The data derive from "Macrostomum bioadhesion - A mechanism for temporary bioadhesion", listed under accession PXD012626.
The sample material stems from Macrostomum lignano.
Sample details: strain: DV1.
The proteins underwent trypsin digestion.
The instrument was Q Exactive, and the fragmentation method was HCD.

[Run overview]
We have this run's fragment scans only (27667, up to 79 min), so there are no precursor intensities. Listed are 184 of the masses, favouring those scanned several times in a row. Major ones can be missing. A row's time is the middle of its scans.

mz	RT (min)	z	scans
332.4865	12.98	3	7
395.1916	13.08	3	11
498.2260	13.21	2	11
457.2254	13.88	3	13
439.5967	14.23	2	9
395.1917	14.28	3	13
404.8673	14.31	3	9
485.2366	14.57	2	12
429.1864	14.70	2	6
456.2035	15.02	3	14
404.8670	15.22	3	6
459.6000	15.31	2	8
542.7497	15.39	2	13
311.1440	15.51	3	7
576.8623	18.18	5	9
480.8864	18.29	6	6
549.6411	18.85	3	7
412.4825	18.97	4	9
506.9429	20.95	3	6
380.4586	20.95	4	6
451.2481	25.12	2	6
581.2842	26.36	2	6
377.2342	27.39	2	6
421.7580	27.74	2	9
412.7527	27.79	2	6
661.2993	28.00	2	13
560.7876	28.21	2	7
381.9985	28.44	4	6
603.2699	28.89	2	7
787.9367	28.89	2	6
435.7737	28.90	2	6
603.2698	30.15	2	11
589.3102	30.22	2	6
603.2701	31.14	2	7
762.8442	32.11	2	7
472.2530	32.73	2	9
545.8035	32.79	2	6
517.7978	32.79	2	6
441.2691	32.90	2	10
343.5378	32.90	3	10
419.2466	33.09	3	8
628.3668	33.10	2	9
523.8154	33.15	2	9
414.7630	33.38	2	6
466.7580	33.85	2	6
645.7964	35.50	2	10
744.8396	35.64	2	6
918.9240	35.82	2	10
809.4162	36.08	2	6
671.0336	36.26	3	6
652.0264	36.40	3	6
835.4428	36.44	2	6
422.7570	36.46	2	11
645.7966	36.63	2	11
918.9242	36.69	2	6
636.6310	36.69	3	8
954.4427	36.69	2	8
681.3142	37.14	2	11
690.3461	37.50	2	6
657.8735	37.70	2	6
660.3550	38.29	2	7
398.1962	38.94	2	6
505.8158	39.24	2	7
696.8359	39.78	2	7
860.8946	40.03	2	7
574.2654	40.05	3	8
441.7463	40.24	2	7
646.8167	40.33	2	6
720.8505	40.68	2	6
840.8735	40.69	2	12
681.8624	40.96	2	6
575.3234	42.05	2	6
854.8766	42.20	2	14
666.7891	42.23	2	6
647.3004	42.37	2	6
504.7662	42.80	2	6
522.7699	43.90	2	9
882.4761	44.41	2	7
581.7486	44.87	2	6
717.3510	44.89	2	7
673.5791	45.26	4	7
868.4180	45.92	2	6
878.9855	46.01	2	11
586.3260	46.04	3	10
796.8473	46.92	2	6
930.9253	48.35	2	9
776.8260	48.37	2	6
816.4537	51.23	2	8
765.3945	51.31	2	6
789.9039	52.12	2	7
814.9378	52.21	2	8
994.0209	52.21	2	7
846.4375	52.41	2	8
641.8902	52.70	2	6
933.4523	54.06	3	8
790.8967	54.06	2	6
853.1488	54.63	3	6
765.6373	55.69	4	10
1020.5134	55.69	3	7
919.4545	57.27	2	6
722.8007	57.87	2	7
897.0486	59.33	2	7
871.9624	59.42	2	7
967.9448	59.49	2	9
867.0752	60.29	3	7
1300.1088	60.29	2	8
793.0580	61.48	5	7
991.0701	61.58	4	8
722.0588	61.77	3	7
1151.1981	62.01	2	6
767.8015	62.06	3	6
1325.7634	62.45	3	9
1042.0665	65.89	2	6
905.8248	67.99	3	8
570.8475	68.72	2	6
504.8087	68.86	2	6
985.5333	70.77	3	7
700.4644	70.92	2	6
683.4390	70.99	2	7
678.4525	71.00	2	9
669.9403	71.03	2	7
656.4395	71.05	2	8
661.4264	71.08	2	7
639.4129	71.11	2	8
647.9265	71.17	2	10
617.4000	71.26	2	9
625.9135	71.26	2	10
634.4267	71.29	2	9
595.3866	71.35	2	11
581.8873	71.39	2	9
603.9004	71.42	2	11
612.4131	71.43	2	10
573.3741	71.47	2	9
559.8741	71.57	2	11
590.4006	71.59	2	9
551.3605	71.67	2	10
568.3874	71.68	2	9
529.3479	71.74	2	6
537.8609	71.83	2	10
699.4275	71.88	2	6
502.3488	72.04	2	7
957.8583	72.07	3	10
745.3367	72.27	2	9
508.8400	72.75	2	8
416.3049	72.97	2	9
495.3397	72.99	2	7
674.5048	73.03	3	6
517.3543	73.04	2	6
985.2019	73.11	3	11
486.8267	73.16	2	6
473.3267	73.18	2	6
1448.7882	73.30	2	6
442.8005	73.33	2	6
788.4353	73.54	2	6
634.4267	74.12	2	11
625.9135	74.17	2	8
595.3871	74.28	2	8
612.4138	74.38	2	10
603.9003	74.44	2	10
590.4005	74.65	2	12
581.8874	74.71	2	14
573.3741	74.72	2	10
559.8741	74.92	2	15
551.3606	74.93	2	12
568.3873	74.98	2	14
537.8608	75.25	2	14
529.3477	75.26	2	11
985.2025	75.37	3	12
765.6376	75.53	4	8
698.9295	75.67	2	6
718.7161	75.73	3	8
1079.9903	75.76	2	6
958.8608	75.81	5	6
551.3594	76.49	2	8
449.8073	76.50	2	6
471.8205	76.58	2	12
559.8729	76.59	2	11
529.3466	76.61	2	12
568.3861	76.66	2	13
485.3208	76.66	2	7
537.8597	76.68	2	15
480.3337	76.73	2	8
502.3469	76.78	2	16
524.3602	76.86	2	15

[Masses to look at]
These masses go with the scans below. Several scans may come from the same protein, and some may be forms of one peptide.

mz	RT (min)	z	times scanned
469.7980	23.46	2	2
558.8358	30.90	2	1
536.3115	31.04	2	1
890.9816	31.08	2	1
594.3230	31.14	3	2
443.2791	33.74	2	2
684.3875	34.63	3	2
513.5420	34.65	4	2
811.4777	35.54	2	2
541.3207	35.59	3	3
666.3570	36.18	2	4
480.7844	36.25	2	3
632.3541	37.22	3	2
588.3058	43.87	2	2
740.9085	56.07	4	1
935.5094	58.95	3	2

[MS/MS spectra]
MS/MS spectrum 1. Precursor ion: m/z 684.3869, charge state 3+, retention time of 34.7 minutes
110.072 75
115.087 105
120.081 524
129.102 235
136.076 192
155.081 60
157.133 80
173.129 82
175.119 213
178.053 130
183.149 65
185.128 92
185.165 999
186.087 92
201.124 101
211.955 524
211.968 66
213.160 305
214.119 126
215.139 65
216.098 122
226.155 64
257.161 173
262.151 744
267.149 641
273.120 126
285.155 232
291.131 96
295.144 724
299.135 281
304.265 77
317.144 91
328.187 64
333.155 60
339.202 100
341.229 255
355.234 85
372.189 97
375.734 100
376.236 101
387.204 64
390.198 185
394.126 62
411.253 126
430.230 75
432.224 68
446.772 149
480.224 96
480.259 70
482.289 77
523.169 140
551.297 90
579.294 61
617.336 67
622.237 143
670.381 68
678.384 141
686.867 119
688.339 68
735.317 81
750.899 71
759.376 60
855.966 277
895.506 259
Candidate: LARPLQAAAAAGALATRGESR [near certain]
Source protein: D-3-phosphoglycerate dehydrogenase (BOX15_Mlig017968g3, A0A267G0J3)
Assignments:
- 157.13: a2
- 175.12: y1
- 185.13: b2
- 214.12: internal-AAA
- 216.10: y4-NH3²⁺
- 262.15: y2
- 285.16: internal-AAAA
- 339.20: internal-PLQ
- 341.23: b3
- 375.73: b7²⁺
- 411.25: b8²⁺
- 446.77: b9²⁺
- 482.29: b10²⁺
- 678.38: precursor-H2O³⁺
- 686.87: y15²⁺
- 688.34: y6-NH3
- 750.90: y16²⁺
- 759.38: y7-NH3
- 855.97: y18²⁺
- 895.51: b19²⁺

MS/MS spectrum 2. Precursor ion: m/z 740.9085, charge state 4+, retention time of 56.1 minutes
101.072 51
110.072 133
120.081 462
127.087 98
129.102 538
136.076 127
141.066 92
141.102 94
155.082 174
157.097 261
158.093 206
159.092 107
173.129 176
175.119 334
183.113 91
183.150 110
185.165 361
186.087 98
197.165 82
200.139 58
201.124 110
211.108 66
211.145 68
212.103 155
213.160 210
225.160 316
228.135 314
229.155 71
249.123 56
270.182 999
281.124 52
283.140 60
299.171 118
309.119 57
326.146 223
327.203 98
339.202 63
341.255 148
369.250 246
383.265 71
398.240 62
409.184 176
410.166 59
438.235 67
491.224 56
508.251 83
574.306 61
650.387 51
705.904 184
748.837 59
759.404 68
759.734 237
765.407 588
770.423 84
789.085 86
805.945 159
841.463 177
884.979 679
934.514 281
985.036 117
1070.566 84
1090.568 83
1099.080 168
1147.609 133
Candidate: GVLVLNAPGGNTVSAAEHAC[Carbamidomethyl]TLLLGLTRR [near certain]
Source protein: D-3-phosphoglycerate dehydrogenase (BOX15_Mlig017968g3, A0A267G0J3)
Assignments:
- 110.07: H immonium
- 127.09: internal-PG-CO
- 129.10: a2
- 155.08: internal-PG
- 157.10: b2
- 158.09: y1-NH3
- 173.13: internal-TV-CO
- 175.12: y1
- 183.11: internal-TV-H2O
- 185.17: internal-VL-CO
- 186.09: internal-NA
- 200.14: internal-LN-CO
- 201.12: internal-TV
- 212.10: internal-PGG
- 213.16: internal-VL
- 228.14: internal-LN
- 270.18: b3
- 283.14: internal-NAP
- 299.17: internal-LNA
- 326.15: internal-PGGN
- 327.20: internal-VLN
- 341.26: a4
- 369.25: b4
- 398.24: internal-VLNA
- 409.18: internal-AAEH
- 650.39: b7-NH3
- 705.90: y12²⁺
- 765.41: y22³⁺
- 770.42: y13²⁺
- 789.09: y23³⁺
- 805.95: y14²⁺
- 841.46: y15²⁺
- 884.98: y16²⁺
- 934.51: y17²⁺
- 985.04: y18²⁺
- 1070.57: y20²⁺
- 1090.57: y21-NH3²⁺
- 1099.08: y21²⁺
- 1147.61: y22²⁺

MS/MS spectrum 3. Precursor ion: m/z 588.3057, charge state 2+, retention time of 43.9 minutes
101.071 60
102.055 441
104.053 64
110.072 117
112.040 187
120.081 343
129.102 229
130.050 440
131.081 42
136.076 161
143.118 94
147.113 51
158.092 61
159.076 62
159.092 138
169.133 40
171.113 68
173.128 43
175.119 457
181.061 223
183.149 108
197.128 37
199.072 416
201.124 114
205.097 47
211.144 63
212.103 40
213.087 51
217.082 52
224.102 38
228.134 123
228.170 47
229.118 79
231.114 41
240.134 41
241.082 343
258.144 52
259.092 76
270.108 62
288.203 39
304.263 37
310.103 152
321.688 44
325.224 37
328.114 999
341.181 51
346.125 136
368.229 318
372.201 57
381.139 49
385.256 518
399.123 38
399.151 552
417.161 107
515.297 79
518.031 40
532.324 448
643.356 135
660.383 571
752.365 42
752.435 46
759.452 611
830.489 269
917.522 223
Candidate: [Acetyl]-SESAVQFPLR [near certain]
Source protein: D-3-phosphoglycerate dehydrogenase (BOX15_Mlig017968g3, A0A267G0J3)
Assignments:
- 101.07: Q immonium
- 102.06: a1
- 120.08: F immonium
- 130.05: b1
- 131.08: internal-SA-CO
- 143.12: internal-AV-CO
- 158.09: y1-NH3
- 159.08: internal-SA
- 171.11: internal-AV
- 175.12: y1
- 183.15: internal-PL-CO
- 199.07: internal-ES-H2O
- 211.14: internal-PL
- 217.08: internal-ES
- 228.13: internal-VQ
- 240.13: internal-SAV-H2O
- 241.08: b2-H2O
- 258.14: internal-SAV
- 259.09: b2
- 288.20: y2
- 328.11: b3-H2O
- 346.13: b3
- 368.23: y3-NH3
- 385.26: y3
- 399.15: b4-H2O
- 417.16: b4
- 515.30: y4-NH3
- 532.32: y4
- 643.36: y5-NH3
- 660.38: y5
- 759.45: y6
- 830.49: y7
- 917.52: y8

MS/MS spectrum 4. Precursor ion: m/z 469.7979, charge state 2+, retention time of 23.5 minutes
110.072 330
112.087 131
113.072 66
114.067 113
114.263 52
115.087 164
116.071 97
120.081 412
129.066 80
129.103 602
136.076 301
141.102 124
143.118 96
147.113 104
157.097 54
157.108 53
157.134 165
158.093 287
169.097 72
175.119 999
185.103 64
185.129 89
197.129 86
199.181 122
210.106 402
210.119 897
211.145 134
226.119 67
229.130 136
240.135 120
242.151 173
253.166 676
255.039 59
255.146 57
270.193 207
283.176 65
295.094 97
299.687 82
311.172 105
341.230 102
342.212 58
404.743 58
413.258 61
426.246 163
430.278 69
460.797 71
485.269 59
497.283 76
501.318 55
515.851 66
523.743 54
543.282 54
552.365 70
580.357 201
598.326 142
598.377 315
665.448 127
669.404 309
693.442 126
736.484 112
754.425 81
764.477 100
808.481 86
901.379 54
Candidate: LRAPAALAR [near certain]
Source protein: D-3-phosphoglycerate dehydrogenase (BOX15_Mlig017968g3, A0A267G0J3)
Assignments:
- 112.09: R-NH3 immonium
- 157.11: y1-H2O
- 158.09: y1-NH3
- 175.12: y1
- 229.13: y2-NH3
- 240.14: internal-APA
- 253.17: b2-NH3
- 270.19: b2
- 299.69: y6²⁺
- 311.17: internal-APAA
- 341.23: b3
- 342.21: y3-NH3
- 404.74: y8-NH3²⁺
- 413.26: y8²⁺
- 430.28: y4
- 460.80: precursor-H2O²⁺
- 501.32: y5
- 552.37: a6
- 580.36: b6
- 665.45: a7
- 669.40: y7
- 693.44: b7
- 736.48: a8
- 764.48: b8
- 808.48: y8-NH3

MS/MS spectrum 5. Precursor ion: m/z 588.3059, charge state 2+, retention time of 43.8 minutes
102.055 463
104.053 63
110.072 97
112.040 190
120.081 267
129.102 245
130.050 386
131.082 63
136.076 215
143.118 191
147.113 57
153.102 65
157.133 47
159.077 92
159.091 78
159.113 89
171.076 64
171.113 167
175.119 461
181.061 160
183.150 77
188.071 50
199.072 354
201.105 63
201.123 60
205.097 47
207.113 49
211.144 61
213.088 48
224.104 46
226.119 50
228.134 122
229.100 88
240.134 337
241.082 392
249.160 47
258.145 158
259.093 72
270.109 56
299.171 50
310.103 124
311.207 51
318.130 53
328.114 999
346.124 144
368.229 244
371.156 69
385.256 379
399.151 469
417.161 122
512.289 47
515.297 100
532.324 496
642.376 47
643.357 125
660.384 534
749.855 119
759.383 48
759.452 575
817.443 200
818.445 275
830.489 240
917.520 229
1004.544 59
Same precursor as scan 3 and at about the same time. Shared peaks include that scan's b4, y1, y3, y4, y5, y6, y7 and y8.
Candidate: [Acetyl]-SESAVQFPLR [near certain]
Source protein: D-3-phosphoglycerate dehydrogenase (BOX15_Mlig017968g3, A0A267G0J3)
Assignments:
- 102.06: a1
- 120.08: F immonium
- 130.05: b1
- 131.08: internal-SA-CO
- 143.12: internal-AV-CO
- 159.08: internal-SA
- 171.11: internal-AV
- 175.12: y1
- 183.15: internal-PL-CO
- 211.14: internal-PL
- 228.13: internal-VQ
- 240.13: internal-SAV-H2O
- 241.08: b2-H2O
- 258.15: internal-SAV
- 259.09: b2
- 299.17: internal-AVQ
- 318.13: a3
- 328.11: b3-H2O
- 346.12: b3
- 368.23: y3-NH3
- 385.26: y3
- 399.15: b4-H2O
- 417.16: b4
- 515.30: y4-NH3
- 532.32: y4
- 643.36: y5-NH3
- 660.38: y5
- 759.45: y6
- 830.49: y7
- 917.52: y8

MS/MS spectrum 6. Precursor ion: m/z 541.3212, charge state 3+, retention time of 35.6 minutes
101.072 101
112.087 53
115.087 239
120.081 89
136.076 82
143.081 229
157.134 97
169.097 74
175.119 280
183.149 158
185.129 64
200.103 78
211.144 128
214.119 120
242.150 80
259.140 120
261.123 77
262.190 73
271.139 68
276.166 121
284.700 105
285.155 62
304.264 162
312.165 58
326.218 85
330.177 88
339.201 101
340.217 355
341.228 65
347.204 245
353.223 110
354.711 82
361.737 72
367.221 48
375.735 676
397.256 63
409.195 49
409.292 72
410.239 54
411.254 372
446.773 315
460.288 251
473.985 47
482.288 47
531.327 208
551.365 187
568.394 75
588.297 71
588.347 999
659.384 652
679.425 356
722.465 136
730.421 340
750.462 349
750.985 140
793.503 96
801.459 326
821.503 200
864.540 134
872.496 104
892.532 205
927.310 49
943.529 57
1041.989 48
Relative to scan 1, this peptide measures about 429.20 Da lighter. The peaks in common include that scan's b2, b3, b7²⁺, b8²⁺, b9²⁺, b10²⁺ and y1.
Candidate: LARPLQAAAAAGALATR [near certain]
Source protein: D-3-phosphoglycerate dehydrogenase (BOX15_Mlig017968g3, A0A267G0J3)
Assignments:
- 101.07: Q immonium
- 112.09: R-NH3 immonium
- 115.09: internal-AA-CO
- 143.08: internal-AA
- 157.13: a2
- 175.12: y1
- 183.15: internal-PL-CO
- 185.13: b2
- 200.10: internal-QA
- 211.14: internal-PL
- 214.12: internal-AAA
- 242.15: internal-LQ
- 259.14: y2-NH3
- 271.14: internal-QAA
- 276.17: y2
- 285.16: internal-AAAA
- 330.18: y3-NH3
- 339.20: internal-PLQ
- 340.22: b6²⁺
- 341.23: b3
- 347.20: y3
- 367.22: b7-NH3²⁺
- 375.74: b7²⁺
- 410.24: internal-PLQA
- 411.25: b8²⁺
- 446.77: b9²⁺
- 460.29: y4
- 482.29: b10²⁺
- 531.33: y5
- 551.37: b5
- 588.35: y6
- 659.38: y7
- 679.43: b6
- 722.47: a7
- 730.42: y8
- 750.46: b7
- 793.50: a8
- 801.46: y9
- 821.50: b8
- 864.54: a9
- 872.50: y10
- 892.53: b9
- 943.53: y11

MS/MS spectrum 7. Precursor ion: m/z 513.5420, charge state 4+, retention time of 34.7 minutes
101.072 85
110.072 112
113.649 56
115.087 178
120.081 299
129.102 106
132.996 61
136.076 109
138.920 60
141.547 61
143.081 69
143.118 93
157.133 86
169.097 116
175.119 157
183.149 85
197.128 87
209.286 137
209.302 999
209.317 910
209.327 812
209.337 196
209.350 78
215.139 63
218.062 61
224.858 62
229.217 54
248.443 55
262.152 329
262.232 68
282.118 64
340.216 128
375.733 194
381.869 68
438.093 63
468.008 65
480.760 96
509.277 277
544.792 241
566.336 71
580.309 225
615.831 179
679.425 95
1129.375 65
Same neutral mass as scan 1, at another charge and at about the same time. The peaks in common include scan 1's b7²⁺, y1 and y2.
Candidate: LARPLQAAAAAGALATRGESR [very likely]
Source protein: D-3-phosphoglycerate dehydrogenase (BOX15_Mlig017968g3, A0A267G0J3)
Assignments:
- 101.07: Q immonium
- 157.13: a2
- 175.12: y1
- 262.15: y2
- 340.22: b6²⁺
- 375.73: b7²⁺
- 480.76: y9²⁺
- 509.28: y10²⁺
- 544.79: y11²⁺
- 580.31: y12²⁺
- 615.83: y13²⁺
- 679.43: b6

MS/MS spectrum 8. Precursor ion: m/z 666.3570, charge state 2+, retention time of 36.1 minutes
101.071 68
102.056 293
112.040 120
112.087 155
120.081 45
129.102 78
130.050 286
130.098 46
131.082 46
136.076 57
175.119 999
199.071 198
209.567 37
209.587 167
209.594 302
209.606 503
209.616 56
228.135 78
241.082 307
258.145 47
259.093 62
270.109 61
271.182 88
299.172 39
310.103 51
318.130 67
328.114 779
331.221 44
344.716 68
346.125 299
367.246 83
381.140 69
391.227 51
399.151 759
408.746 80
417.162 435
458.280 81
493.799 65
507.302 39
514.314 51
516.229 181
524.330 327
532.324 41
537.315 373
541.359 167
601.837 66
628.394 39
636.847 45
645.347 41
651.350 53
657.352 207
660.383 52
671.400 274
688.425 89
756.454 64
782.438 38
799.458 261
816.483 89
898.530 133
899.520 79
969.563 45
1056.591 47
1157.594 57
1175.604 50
Compared with scan 5, this peptide measures about 156.10 Da heavier. Shared peaks include scan 5's b1, b2, b3, b4 and y1. Shifted by that mass: that scan's y3 to 541.36 (y4 here), y4 to 688.43 (y5 here), y5 to 816.48 (y6 here).
Candidate: [Acetyl]-SESAVQFPLRR [near certain]
Source protein: D-3-phosphoglycerate dehydrogenase (BOX15_Mlig017968g3, A0A267G0J3)
Assignments:
- 101.07: Q immonium
- 102.06: a1
- 112.09: R-NH3 immonium
- 120.08: F immonium
- 130.05: b1
- 175.12: y1
- 228.14: internal-VQ
- 241.08: b2-H2O
- 258.15: internal-SAV
- 259.09: b2
- 299.17: internal-AVQ
- 318.13: a3
- 328.11: b3-H2O
- 331.22: y2
- 344.72: y5²⁺
- 346.13: b3
- 367.25: internal-PLR
- 399.15: b4-H2O
- 408.75: y6²⁺
- 417.16: b4
- 458.28: y7²⁺
- 493.80: y8²⁺
- 514.31: internal-FPLR
- 516.23: b5
- 524.33: y4-NH3
- 537.32: y9²⁺
- 541.36: y4
- 601.84: y10²⁺
- 657.35: precursor-H2O²⁺
- 671.40: y5-NH3
- 688.43: y5
- 799.46: y6-NH3
- 816.48: y6
- 898.53: y7-NH3
- 969.56: y8-NH3
- 1056.59: y9-NH3
- 1157.59: b10

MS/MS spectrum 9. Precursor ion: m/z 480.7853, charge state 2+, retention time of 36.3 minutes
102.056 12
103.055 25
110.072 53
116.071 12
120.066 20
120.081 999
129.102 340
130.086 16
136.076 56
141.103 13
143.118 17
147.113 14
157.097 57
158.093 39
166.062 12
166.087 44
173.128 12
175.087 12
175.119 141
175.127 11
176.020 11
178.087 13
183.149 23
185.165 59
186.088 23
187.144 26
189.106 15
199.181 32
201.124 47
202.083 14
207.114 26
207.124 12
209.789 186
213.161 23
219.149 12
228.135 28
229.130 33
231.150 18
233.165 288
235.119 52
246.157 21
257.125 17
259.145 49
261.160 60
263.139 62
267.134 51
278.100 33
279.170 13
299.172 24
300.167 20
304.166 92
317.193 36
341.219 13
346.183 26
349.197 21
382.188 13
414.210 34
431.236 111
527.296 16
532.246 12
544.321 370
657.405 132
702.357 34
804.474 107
Candidate: GVFIINAAR [near certain]
Source protein: D-3-phosphoglycerate dehydrogenase (BOX15_Mlig017968g3, A0A267G0J3)
Assignments:
- 120.08: F immonium
- 129.10: a2
- 157.10: b2
- 158.09: y1-NH3
- 175.12: y1
- 186.09: internal-NA
- 228.14: internal-IN
- 229.13: y2-NH3
- 233.17: internal-FI-CO
- 246.16: y2
- 257.13: internal-NAA
- 261.16: internal-FI
- 299.17: internal-INA
- 300.17: y3-NH3
- 304.17: b3
- 317.19: y3
- 341.22: internal-IIN
- 414.21: y4-NH3
- 431.24: y4
- 527.30: y5-NH3
- 544.32: y5
- 657.41: y6
- 804.47: y7

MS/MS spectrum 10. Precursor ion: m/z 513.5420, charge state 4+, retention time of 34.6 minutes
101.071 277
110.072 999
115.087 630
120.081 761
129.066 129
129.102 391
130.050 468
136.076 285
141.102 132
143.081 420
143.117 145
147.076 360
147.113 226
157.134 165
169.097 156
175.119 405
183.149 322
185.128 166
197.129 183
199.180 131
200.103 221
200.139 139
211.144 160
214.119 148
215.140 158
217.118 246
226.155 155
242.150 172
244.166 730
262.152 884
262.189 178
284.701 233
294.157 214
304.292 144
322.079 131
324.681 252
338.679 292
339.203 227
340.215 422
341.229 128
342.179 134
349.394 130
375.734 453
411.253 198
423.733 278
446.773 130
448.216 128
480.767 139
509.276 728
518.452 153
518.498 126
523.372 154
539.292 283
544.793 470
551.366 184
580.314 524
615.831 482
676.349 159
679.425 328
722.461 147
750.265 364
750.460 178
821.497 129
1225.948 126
Same precursor as scan 7 and at about the same time. Shared peaks include scan 7's b7²⁺, y1, y2, y9²⁺, y10²⁺, y11²⁺, y12²⁺ and y13²⁺.
Candidate: LARPLQAAAAAGALATRGESR [near certain]
Source protein: D-3-phosphoglycerate dehydrogenase (BOX15_Mlig017968g3, A0A267G0J3)
Assignments:
- 101.07: Q immonium
- 157.13: a2
- 175.12: y1
- 185.13: b2
- 200.10: internal-AAG
- 214.12: internal-AAA
- 242.15: internal-GAL
- 262.15: y2
- 339.20: internal-PLQ
- 340.22: b6²⁺
- 341.23: b3
- 342.18: internal-QAAA
- 375.73: b7²⁺
- 411.25: b8²⁺
- 446.77: b9²⁺
- 448.22: y4
- 480.77: y9²⁺
- 509.28: y10²⁺
- 523.37: a5
- 544.79: y11²⁺
- 551.37: b5
- 580.31: y12²⁺
- 615.83: y13²⁺
- 679.43: b6
- 750.46: b7
- 821.50: b8

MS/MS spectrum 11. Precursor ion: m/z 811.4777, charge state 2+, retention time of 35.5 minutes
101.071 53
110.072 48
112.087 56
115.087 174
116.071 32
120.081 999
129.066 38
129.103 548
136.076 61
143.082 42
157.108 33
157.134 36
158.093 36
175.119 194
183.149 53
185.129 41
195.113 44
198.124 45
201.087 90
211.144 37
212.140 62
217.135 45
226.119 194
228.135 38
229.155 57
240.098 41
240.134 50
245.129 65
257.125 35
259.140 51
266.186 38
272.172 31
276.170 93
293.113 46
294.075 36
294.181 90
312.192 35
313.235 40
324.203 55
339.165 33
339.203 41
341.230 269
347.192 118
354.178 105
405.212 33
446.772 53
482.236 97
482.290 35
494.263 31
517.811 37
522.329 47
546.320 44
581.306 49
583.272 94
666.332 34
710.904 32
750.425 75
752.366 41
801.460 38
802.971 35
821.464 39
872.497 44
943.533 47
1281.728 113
Same neutral mass as scan 6, in a different charge state and at about the same time. Shared peaks include scan 6's b3, b9²⁺, b10²⁺, y1, y2, y9, y10 and y11.
Candidate: LARPLQAAAAAGALATR [near certain]
Source protein: D-3-phosphoglycerate dehydrogenase (BOX15_Mlig017968g3, A0A267G0J3)
Assignments:
- 101.07: Q immonium
- 112.09: R-NH3 immonium
- 157.11: y1-H2O
- 157.13: a2
- 158.09: y1-NH3
- 175.12: y1
- 185.13: b2
- 259.14: y2-NH3
- 276.17: y2
- 313.24: a3
- 324.20: b3-NH3
- 339.20: internal-PLQ
- 341.23: b3
- 446.77: b9²⁺
- 482.29: b10²⁺
- 517.81: b11²⁺
- 546.32: b12²⁺
- 710.90: y15-NH3²⁺
- 801.46: y9
- 802.97: precursor-NH3²⁺
- 872.50: y10
- 943.53: y11
- 1281.73: y14

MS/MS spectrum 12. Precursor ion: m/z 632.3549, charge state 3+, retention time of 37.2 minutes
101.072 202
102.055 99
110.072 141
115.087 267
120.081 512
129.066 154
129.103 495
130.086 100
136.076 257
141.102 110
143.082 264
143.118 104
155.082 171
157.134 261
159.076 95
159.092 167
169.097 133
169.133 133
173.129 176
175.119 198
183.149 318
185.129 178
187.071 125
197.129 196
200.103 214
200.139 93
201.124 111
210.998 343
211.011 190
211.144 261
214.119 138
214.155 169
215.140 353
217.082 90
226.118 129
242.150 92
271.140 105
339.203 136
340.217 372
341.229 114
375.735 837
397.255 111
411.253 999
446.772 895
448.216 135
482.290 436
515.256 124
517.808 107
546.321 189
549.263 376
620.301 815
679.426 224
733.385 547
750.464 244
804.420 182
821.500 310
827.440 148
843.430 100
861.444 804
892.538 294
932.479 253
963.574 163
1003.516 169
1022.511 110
Compared with scan 1, this peptide measures about 156.10 Da lighter. Shared peaks include scan 1's b2, b3, b7²⁺, b8²⁺, b9²⁺ and b10²⁺.
Candidate: LARPLQAAAAAGALATRGES [near certain]
Source protein: D-3-phosphoglycerate dehydrogenase (BOX15_Mlig017968g3, A0A267G0J3)
Assignments:
- 101.07: Q immonium
- 102.06: E immonium
- 115.09: internal-AA-CO
- 129.07: internal-AG
- 143.08: internal-AA
- 157.13: a2
- 159.08: internal-GE-CO
- 183.15: internal-PL-CO
- 185.13: b2
- 187.07: internal-GE
- 200.10: internal-QA
- 211.14: internal-PL
- 214.12: internal-AAA
- 214.16: internal-LQ-CO
- 217.08: y2-H2O
- 242.15: internal-LQ
- 271.14: internal-QAA
- 339.20: internal-PLQ
- 340.22: b6²⁺
- 341.23: b3
- 375.74: b7²⁺
- 411.25: b8²⁺
- 446.77: b9²⁺
- 448.22: y4
- 482.29: b10²⁺
- 517.81: b11²⁺
- 546.32: b12²⁺
- 549.26: y5
- 620.30: y6
- 679.43: b6
- 733.39: y7
- 750.46: b7
- 804.42: y8
- 821.50: b8
- 843.43: y9-H2O
- 861.44: y9
- 892.54: b9
- 932.48: y10
- 963.57: b10
- 1003.52: y11

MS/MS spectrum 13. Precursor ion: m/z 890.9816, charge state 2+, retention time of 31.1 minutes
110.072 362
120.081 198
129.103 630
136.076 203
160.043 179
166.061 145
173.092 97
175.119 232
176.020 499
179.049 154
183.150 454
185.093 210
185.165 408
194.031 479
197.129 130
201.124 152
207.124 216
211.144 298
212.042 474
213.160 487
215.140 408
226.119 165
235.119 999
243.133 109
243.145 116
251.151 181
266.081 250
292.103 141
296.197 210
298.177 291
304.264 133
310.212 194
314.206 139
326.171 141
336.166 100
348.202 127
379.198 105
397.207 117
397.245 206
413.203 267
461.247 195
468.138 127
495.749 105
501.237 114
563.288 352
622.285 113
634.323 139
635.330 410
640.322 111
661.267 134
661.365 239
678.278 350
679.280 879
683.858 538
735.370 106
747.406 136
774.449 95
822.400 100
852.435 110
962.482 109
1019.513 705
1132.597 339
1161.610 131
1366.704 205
Candidate: VLTTPHLGASTIEAQSR [near certain]
Source protein: D-3-phosphoglycerate dehydrogenase (BOX15_Mlig017968g3, A0A267G0J3)
Assignments:
- 110.07: H immonium
- 175.12: y1
- 185.17: a2
- 213.16: b2
- 296.20: b3-H2O
- 314.21: b3
- 336.17: internal-TPH
- 348.20: internal-PHL
- 397.25: b4-H2O
- 461.25: y4
- 635.33: y12²⁺
- 683.86: y13²⁺
- 962.48: y9
- 1019.51: y10
- 1132.60: y11
- 1366.70: y13

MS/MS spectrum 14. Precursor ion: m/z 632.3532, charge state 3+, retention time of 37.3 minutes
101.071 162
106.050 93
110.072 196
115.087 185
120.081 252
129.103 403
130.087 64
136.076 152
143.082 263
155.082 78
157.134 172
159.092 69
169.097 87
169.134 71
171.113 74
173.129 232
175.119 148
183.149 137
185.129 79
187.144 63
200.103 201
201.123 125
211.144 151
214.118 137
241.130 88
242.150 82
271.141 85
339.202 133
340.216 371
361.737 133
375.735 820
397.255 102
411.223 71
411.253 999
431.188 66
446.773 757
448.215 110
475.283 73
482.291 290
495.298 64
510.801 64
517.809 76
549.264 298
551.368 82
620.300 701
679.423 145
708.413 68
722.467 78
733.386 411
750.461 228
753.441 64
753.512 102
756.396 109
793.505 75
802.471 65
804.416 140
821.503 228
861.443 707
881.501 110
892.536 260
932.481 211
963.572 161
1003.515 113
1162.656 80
The same precursor as scan 12 and at about the same time. The peaks in common include that scan's y4, y5, y6, y7, y8, y9, y10 and y11.
Candidate: LARPLQAAAAAGALATRGES [near certain]
Source protein: D-3-phosphoglycerate dehydrogenase (BOX15_Mlig017968g3, A0A267G0J3)
Assignments:
- 101.07: Q immonium
- 106.05: y1
- 115.09: internal-AA-CO
- 143.08: internal-AA
- 157.13: a2
- 183.15: internal-PL-CO
- 185.13: b2
- 200.10: internal-QA
- 211.14: internal-PL
- 214.12: internal-AAA
- 242.15: internal-LQ
- 271.14: internal-QAA
- 339.20: internal-PLQ
- 340.22: b6²⁺
- 375.74: b7²⁺
- 411.25: b8²⁺
- 431.19: y4-NH3
- 446.77: b9²⁺
- 448.22: y4
- 482.29: b10²⁺
- 517.81: b11²⁺
- 549.26: y5
- 551.37: b5
- 620.30: y6
- 679.42: b6
- 722.47: a7
- 733.39: y7
- 750.46: b7
- 793.51: a8
- 802.47: b17²⁺
- 804.42: y8
- 821.50: b8
- 861.44: y9
- 892.54: b9
- 932.48: y10
- 963.57: b10
- 1003.52: y11
- 1162.66: b13

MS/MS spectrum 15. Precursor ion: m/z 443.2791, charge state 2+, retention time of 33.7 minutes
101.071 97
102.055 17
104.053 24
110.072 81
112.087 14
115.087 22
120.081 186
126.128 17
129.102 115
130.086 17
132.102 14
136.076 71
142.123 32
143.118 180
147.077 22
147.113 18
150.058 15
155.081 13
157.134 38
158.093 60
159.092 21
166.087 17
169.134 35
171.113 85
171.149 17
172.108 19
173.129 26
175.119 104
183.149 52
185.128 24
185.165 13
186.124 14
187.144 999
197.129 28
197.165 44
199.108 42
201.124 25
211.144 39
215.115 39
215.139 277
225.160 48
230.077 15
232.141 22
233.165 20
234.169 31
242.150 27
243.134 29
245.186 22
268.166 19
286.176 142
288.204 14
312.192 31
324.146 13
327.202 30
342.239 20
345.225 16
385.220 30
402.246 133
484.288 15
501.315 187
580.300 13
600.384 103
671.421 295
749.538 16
Candidate: TLAVVGLGR [near certain]
Source protein: D-3-phosphoglycerate dehydrogenase (BOX15_Mlig017968g3, A0A267G0J3)
Assignments:
- 112.09: R-NH3 immonium
- 143.12: internal-AV-CO
- 157.13: internal-LA-CO
- 158.09: y1-NH3
- 171.11: internal-AV
- 175.12: y1
- 185.13: internal-LA
- 187.14: a2
- 197.13: b2-H2O
- 215.12: y2-NH3
- 215.14: b2
- 232.14: y2
- 268.17: b3-H2O
- 286.18: b3
- 327.20: internal-AVVG
- 345.23: y3
- 385.22: y4-NH3
- 402.25: y4
- 484.29: y5-NH3
- 501.32: y5
- 600.38: y6
- 671.42: y7

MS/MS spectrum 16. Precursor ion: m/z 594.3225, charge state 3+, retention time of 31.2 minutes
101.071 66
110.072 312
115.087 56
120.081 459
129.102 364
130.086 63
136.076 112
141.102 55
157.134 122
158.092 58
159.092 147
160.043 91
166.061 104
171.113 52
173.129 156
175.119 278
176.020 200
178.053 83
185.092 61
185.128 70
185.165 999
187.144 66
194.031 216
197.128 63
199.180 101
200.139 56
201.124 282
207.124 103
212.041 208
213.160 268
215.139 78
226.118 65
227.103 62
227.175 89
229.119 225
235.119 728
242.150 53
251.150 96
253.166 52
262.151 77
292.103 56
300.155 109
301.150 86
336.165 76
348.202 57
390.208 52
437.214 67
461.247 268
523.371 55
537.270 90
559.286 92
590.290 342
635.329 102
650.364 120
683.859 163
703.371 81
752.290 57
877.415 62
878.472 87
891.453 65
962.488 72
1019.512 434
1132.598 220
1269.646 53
The same neutral mass as scan 13, at another charge and at about the same time. Shared peaks include that scan's b2, y1, y4, y9, y10, y11, y12²⁺ and y13²⁺.
Candidate: VLTTPHLGASTIEAQSR [near certain]
Source protein: D-3-phosphoglycerate dehydrogenase (BOX15_Mlig017968g3, A0A267G0J3)
Assignments:
- 101.07: Q immonium
- 110.07: H immonium
- 158.09: y1-NH3
- 175.12: y1
- 185.17: a2
- 213.16: b2
- 242.15: internal-LGA
- 262.15: y2
- 300.16: internal-TTP
- 336.17: internal-TPH
- 348.20: internal-PHL
- 390.21: y3
- 437.21: internal-TTPH
- 461.25: y4
- 590.29: y5
- 635.33: y12²⁺
- 683.86: y13²⁺
- 703.37: y6
- 891.45: y8
- 962.49: y9
- 1019.51: y10
- 1132.60: y11
- 1269.65: y12

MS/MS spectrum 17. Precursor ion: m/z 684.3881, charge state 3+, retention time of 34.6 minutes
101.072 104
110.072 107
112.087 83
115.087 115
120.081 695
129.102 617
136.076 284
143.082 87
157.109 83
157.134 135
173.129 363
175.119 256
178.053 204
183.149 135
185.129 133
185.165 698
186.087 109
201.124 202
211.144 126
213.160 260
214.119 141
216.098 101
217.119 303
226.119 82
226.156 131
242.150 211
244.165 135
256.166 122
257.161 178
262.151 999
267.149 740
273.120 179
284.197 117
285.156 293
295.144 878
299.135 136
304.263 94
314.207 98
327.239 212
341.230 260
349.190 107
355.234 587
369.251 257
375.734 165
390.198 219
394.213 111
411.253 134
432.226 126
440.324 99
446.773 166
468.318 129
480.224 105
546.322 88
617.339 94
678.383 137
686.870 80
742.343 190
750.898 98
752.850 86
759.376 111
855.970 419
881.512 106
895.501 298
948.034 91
Same neutral mass as scan 7, at another charge and at about the same time. Recurring here: that scan's b7²⁺, y1 and y2.
Candidate: LARPLQAAAAAGALATRGESR [near certain]
Source protein: D-3-phosphoglycerate dehydrogenase (BOX15_Mlig017968g3, A0A267G0J3)
Assignments:
- 101.07: Q immonium
- 112.09: R-NH3 immonium
- 157.11: y1-H2O
- 157.13: a2
- 175.12: y1
- 185.13: b2
- 214.12: internal-AAA
- 216.10: y4-NH3²⁺
- 242.15: internal-GAL
- 256.17: internal-ALA
- 262.15: y2
- 285.16: internal-AAAA
- 341.23: b3
- 375.73: b7²⁺
- 411.25: b8²⁺
- 446.77: b9²⁺
- 546.32: b12²⁺
- 678.38: precursor-H2O³⁺
- 686.87: y15²⁺
- 750.90: y16²⁺
- 759.38: y7-NH3
- 855.97: y18²⁺
- 895.50: b19²⁺

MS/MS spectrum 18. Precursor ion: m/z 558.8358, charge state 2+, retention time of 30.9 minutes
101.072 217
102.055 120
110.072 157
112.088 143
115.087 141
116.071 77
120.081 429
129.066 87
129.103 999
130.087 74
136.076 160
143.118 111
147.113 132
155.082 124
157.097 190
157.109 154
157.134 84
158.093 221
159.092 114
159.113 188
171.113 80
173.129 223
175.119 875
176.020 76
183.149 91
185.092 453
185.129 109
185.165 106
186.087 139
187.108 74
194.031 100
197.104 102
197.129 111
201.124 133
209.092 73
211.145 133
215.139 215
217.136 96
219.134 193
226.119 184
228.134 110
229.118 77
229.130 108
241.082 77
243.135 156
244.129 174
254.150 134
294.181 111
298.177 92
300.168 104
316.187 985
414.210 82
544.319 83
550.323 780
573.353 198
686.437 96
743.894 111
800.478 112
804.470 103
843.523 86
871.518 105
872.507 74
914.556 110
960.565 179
Against scan 9, this peptide measures about 156.10 Da heavier. Recurring here: that scan's y1, y5 and y7.
Candidate: RGVFIINAAR [near certain]
Source protein: D-3-phosphoglycerate dehydrogenase (BOX15_Mlig017968g3, A0A267G0J3)
Assignments:
- 112.09: R-NH3 immonium
- 120.08: F immonium
- 157.11: y1-H2O
- 158.09: y1-NH3
- 175.12: y1
- 197.10: b2-NH3
- 229.13: y2-NH3
- 300.17: y3-NH3
- 414.21: y4-NH3
- 544.32: y5
- 550.32: precursor-NH3²⁺
- 573.35: b5
- 686.44: b6
- 800.48: b7
- 804.47: y7
- 843.52: a8
- 871.52: b8
- 960.57: y9

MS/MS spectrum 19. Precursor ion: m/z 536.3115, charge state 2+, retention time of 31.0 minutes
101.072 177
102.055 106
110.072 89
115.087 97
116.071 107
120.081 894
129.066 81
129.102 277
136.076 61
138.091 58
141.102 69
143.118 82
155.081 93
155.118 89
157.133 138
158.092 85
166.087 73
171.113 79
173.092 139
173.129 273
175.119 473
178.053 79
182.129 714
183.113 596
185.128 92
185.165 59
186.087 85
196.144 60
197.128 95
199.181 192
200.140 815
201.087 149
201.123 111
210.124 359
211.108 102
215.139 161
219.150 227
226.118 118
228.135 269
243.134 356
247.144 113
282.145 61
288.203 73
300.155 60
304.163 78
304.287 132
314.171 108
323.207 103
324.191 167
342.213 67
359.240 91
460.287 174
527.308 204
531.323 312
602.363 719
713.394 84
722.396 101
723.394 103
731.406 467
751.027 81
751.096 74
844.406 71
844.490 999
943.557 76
Candidate: QVLEAATALR [near certain]
Source protein: D-3-phosphoglycerate dehydrogenase (BOX15_Mlig017968g3, A0A267G0J3)
Assignments:
- 101.07: a1
- 102.06: E immonium
- 155.08: internal-AT-H2O
- 157.13: internal-AL-CO
- 158.09: y1-NH3
- 173.09: internal-AT
- 175.12: y1
- 185.13: internal-AL
- 200.14: a2
- 201.09: internal-EA
- 210.12: b2-H2O
- 211.11: b2-NH3
- 215.14: internal-LE-CO
- 228.14: b2
- 243.13: internal-LE
- 288.20: y2
- 314.17: internal-LEA
- 323.21: b3-H2O
- 324.19: b3-NH3
- 342.21: y3-NH3
- 359.24: y3
- 460.29: y4
- 527.31: precursor-H2O²⁺
- 531.32: y5
- 602.36: y6
- 731.41: y7
- 844.49: y8
- 943.56: y9

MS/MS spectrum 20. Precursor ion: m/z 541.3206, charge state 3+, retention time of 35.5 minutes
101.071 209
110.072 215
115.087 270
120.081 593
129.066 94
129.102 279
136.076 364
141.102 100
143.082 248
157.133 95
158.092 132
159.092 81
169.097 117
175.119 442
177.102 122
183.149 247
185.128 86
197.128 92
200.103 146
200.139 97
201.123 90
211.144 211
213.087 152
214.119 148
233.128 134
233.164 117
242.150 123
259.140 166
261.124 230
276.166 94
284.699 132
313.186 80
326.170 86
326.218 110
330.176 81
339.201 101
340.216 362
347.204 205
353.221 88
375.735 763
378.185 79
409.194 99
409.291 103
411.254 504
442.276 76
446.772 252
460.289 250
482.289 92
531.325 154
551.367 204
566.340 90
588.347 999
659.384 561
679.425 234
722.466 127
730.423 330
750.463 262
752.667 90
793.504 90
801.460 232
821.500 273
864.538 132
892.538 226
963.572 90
The same neutral mass as scan 11, at another charge and at about the same time. Shared peaks include that scan's b2, b9²⁺, b10²⁺, y1, y2 and y9.
Candidate: LARPLQAAAAAGALATR [near certain]
Source protein: D-3-phosphoglycerate dehydrogenase (BOX15_Mlig017968g3, A0A267G0J3)
Assignments:
- 101.07: Q immonium
- 115.09: internal-AA-CO
- 129.07: internal-AG
- 143.08: internal-AA
- 157.13: a2
- 158.09: y1-NH3
- 175.12: y1
- 183.15: internal-PL-CO
- 185.13: b2
- 200.10: internal-QA
- 211.14: internal-PL
- 214.12: internal-AAA
- 242.15: internal-LQ
- 259.14: y2-NH3
- 276.17: y2
- 313.19: internal-LQA
- 330.18: y3-NH3
- 339.20: internal-PLQ
- 340.22: b6²⁺
- 347.20: y3
- 375.74: b7²⁺
- 411.25: b8²⁺
- 442.28: y4-H2O
- 446.77: b9²⁺
- 460.29: y4
- 482.29: b10²⁺
- 531.33: y5
- 551.37: b5
- 588.35: y6
- 659.38: y7
- 679.43: b6
- 722.47: a7
- 730.42: y8
- 750.46: b7
- 793.50: a8
- 801.46: y9
- 821.50: b8
- 864.54: a9
- 892.54: b9
- 963.57: b10

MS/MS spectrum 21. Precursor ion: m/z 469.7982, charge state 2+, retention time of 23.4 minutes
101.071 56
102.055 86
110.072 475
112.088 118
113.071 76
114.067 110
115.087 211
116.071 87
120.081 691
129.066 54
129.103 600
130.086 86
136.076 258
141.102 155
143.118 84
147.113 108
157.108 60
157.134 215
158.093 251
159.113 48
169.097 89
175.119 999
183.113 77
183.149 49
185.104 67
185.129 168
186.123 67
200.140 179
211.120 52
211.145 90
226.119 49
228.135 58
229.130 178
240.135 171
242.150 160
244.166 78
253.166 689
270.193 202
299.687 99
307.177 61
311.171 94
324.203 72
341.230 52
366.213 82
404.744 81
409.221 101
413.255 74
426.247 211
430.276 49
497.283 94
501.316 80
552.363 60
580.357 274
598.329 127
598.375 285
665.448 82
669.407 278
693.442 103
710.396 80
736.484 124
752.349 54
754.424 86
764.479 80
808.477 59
Same precursor as scan 4 and at about the same time. The peaks in common include scan 4's b7, b8, y1, y4, y5, y6²⁺, y7 and y8²⁺.
Candidate: LRAPAALAR [near certain]
Source protein: D-3-phosphoglycerate dehydrogenase (BOX15_Mlig017968g3, A0A267G0J3)
Assignments:
- 112.09: R-NH3 immonium
- 157.11: y1-H2O
- 158.09: y1-NH3
- 175.12: y1
- 229.13: y2-NH3
- 240.14: internal-APA
- 253.17: b2-NH3
- 270.19: b2
- 299.69: y6²⁺
- 311.17: internal-APAA
- 324.20: b3-NH3
- 341.23: b3
- 404.74: y8-NH3²⁺
- 413.26: y8²⁺
- 430.28: y4
- 501.32: y5
- 552.36: a6
- 580.36: b6
- 598.38: y6
- 665.45: a7
- 669.41: y7
- 693.44: b7
- 736.48: a8
- 764.48: b8
- 808.48: y8-NH3

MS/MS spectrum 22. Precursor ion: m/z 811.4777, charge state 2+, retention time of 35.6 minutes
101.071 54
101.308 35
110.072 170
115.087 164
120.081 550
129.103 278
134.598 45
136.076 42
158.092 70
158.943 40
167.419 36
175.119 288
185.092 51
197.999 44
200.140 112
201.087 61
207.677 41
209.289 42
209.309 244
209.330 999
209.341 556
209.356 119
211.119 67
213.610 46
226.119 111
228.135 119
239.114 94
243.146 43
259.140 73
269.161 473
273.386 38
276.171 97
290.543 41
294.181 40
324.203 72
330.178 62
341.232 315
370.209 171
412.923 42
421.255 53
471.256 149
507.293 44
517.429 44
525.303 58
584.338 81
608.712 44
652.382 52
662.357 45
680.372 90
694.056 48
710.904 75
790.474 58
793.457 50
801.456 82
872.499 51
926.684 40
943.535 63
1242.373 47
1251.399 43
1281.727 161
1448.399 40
Same precursor as scan 11 and at about the same time. The peaks in common include that scan's b3, y1, y2, y9, y10, y11 and y14.
Candidate: LARPLQAAAAAGALATR [very likely]
Source protein: D-3-phosphoglycerate dehydrogenase (BOX15_Mlig017968g3, A0A267G0J3)
Assignments:
- 101.07: Q immonium
- 158.09: y1-NH3
- 175.12: y1
- 259.14: y2-NH3
- 276.17: y2
- 324.20: b3-NH3
- 330.18: y3-NH3
- 341.23: b3
- 421.26: b4-NH3
- 584.34: y13-NH3²⁺
- 710.90: y15-NH3²⁺
- 801.46: y9
- 872.50: y10
- 943.54: y11
- 1281.73: y14

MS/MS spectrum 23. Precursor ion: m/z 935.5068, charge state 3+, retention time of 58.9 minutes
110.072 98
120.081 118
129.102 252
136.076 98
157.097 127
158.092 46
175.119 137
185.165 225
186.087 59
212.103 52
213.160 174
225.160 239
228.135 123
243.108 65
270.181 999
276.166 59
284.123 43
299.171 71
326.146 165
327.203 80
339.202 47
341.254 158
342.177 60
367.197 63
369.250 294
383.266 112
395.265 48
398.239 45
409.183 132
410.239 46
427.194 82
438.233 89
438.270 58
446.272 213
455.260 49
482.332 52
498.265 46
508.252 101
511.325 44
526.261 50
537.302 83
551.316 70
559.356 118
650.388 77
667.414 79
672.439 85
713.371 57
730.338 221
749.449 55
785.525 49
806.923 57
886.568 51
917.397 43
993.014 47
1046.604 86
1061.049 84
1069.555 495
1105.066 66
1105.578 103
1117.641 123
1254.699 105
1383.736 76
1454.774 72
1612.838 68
Against scan 2, this peptide measures about 156.11 Da lighter. Recurring here: that scan's b2, b3, b4 and y1. Shifted by that mass, divided by the ion's charge: that scan's y16²⁺ to 806.92 (y15²⁺ here), y22²⁺ to 1069.56 (y21²⁺ here).
Candidate: GVLVLNAPGGNTVSAAEHAC[Carbamidomethyl]TLLLGLTR [near certain]
Source protein: D-3-phosphoglycerate dehydrogenase (BOX15_Mlig017968g3, A0A267G0J3)
Assignments:
- 110.07: H immonium
- 129.10: a2
- 157.10: b2
- 158.09: y1-NH3
- 175.12: y1
- 185.17: internal-VL-CO
- 186.09: internal-NA
- 212.10: internal-PGG
- 213.16: internal-VL
- 228.14: internal-LN
- 270.18: b3
- 276.17: y2
- 299.17: internal-LNA
- 326.15: internal-PGGN
- 327.20: internal-VLN
- 341.25: a4
- 369.25: b4
- 398.24: internal-VLNA
- 409.18: internal-AAEH
- 427.19: internal-PGGNT
- 446.27: y4
- 482.33: b5
- 526.26: internal-PGGNTV
- 559.36: y5
- 650.39: b7-NH3
- 667.41: b7
- 672.44: y6
- 785.53: y7
- 806.92: y15²⁺
- 886.57: y8
- 1046.60: y9
- 1061.05: y21-NH3²⁺
- 1069.56: y21²⁺
- 1105.07: y22²⁺
- 1117.64: y10
- 1254.70: y11
- 1383.74: y12
- 1454.77: y13
- 1612.84: y15

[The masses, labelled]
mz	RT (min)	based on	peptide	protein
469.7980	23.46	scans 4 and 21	LRAPAALAR	D-3-phosphoglycerate dehydrogenase (A0A267G0J3)
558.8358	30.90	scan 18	RGVFIINAAR	D-3-phosphoglycerate dehydrogenase (A0A267G0J3)
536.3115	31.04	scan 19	QVLEAATALR	D-3-phosphoglycerate dehydrogenase (A0A267G0J3)
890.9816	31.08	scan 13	VLTTPHLGASTIEAQSR	D-3-phosphoglycerate dehydrogenase (A0A267G0J3)
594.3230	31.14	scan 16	VLTTPHLGASTIEAQSR	D-3-phosphoglycerate dehydrogenase (A0A267G0J3)
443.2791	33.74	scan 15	TLAVVGLGR	D-3-phosphoglycerate dehydrogenase (A0A267G0J3)
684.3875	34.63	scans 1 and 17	LARPLQAAAAAGALATRGESR	D-3-phosphoglycerate dehydrogenase (A0A267G0J3)
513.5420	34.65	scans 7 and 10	LARPLQAAAAAGALATRGESR	D-3-phosphoglycerate dehydrogenase (A0A267G0J3)
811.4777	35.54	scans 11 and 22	LARPLQAAAAAGALATR	D-3-phosphoglycerate dehydrogenase (A0A267G0J3)
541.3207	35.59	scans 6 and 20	LARPLQAAAAAGALATR	D-3-phosphoglycerate dehydrogenase (A0A267G0J3)
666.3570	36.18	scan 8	[Acetyl]-SESAVQFPLRR	D-3-phosphoglycerate dehydrogenase (A0A267G0J3)
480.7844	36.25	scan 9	GVFIINAAR	D-3-phosphoglycerate dehydrogenase (A0A267G0J3)
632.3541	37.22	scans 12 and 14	LARPLQAAAAAGALATRGES	D-3-phosphoglycerate dehydrogenase (A0A267G0J3)
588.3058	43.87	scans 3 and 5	[Acetyl]-SESAVQFPLR	D-3-phosphoglycerate dehydrogenase (A0A267G0J3)
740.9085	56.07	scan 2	GVLVLNAPGGNTVSAAEHAC[Carbamidomethyl]TLLLGLTRR	D-3-phosphoglycerate dehydrogenase (A0A267G0J3)
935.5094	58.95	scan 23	GVLVLNAPGGNTVSAAEHAC[Carbamidomethyl]TLLLGLTR	D-3-phosphoglycerate dehydrogenase (A0A267G0J3)

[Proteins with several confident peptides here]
- Scans 1, 2, 3, 4, 5, 6, 7, 8, 9, 10, 11, 12, 13, 14, 15, 16, 17, 18, 19, 20, 21, 22 and 23: 13 peptides of D-3-phosphoglycerate dehydrogenase (BOX15_Mlig017968g3, A0A267G0J3). These scans cover residues 89-99, 155-164, 185-213, 240-248, 320-329, 371-387 and 454-483 of its 607 residues.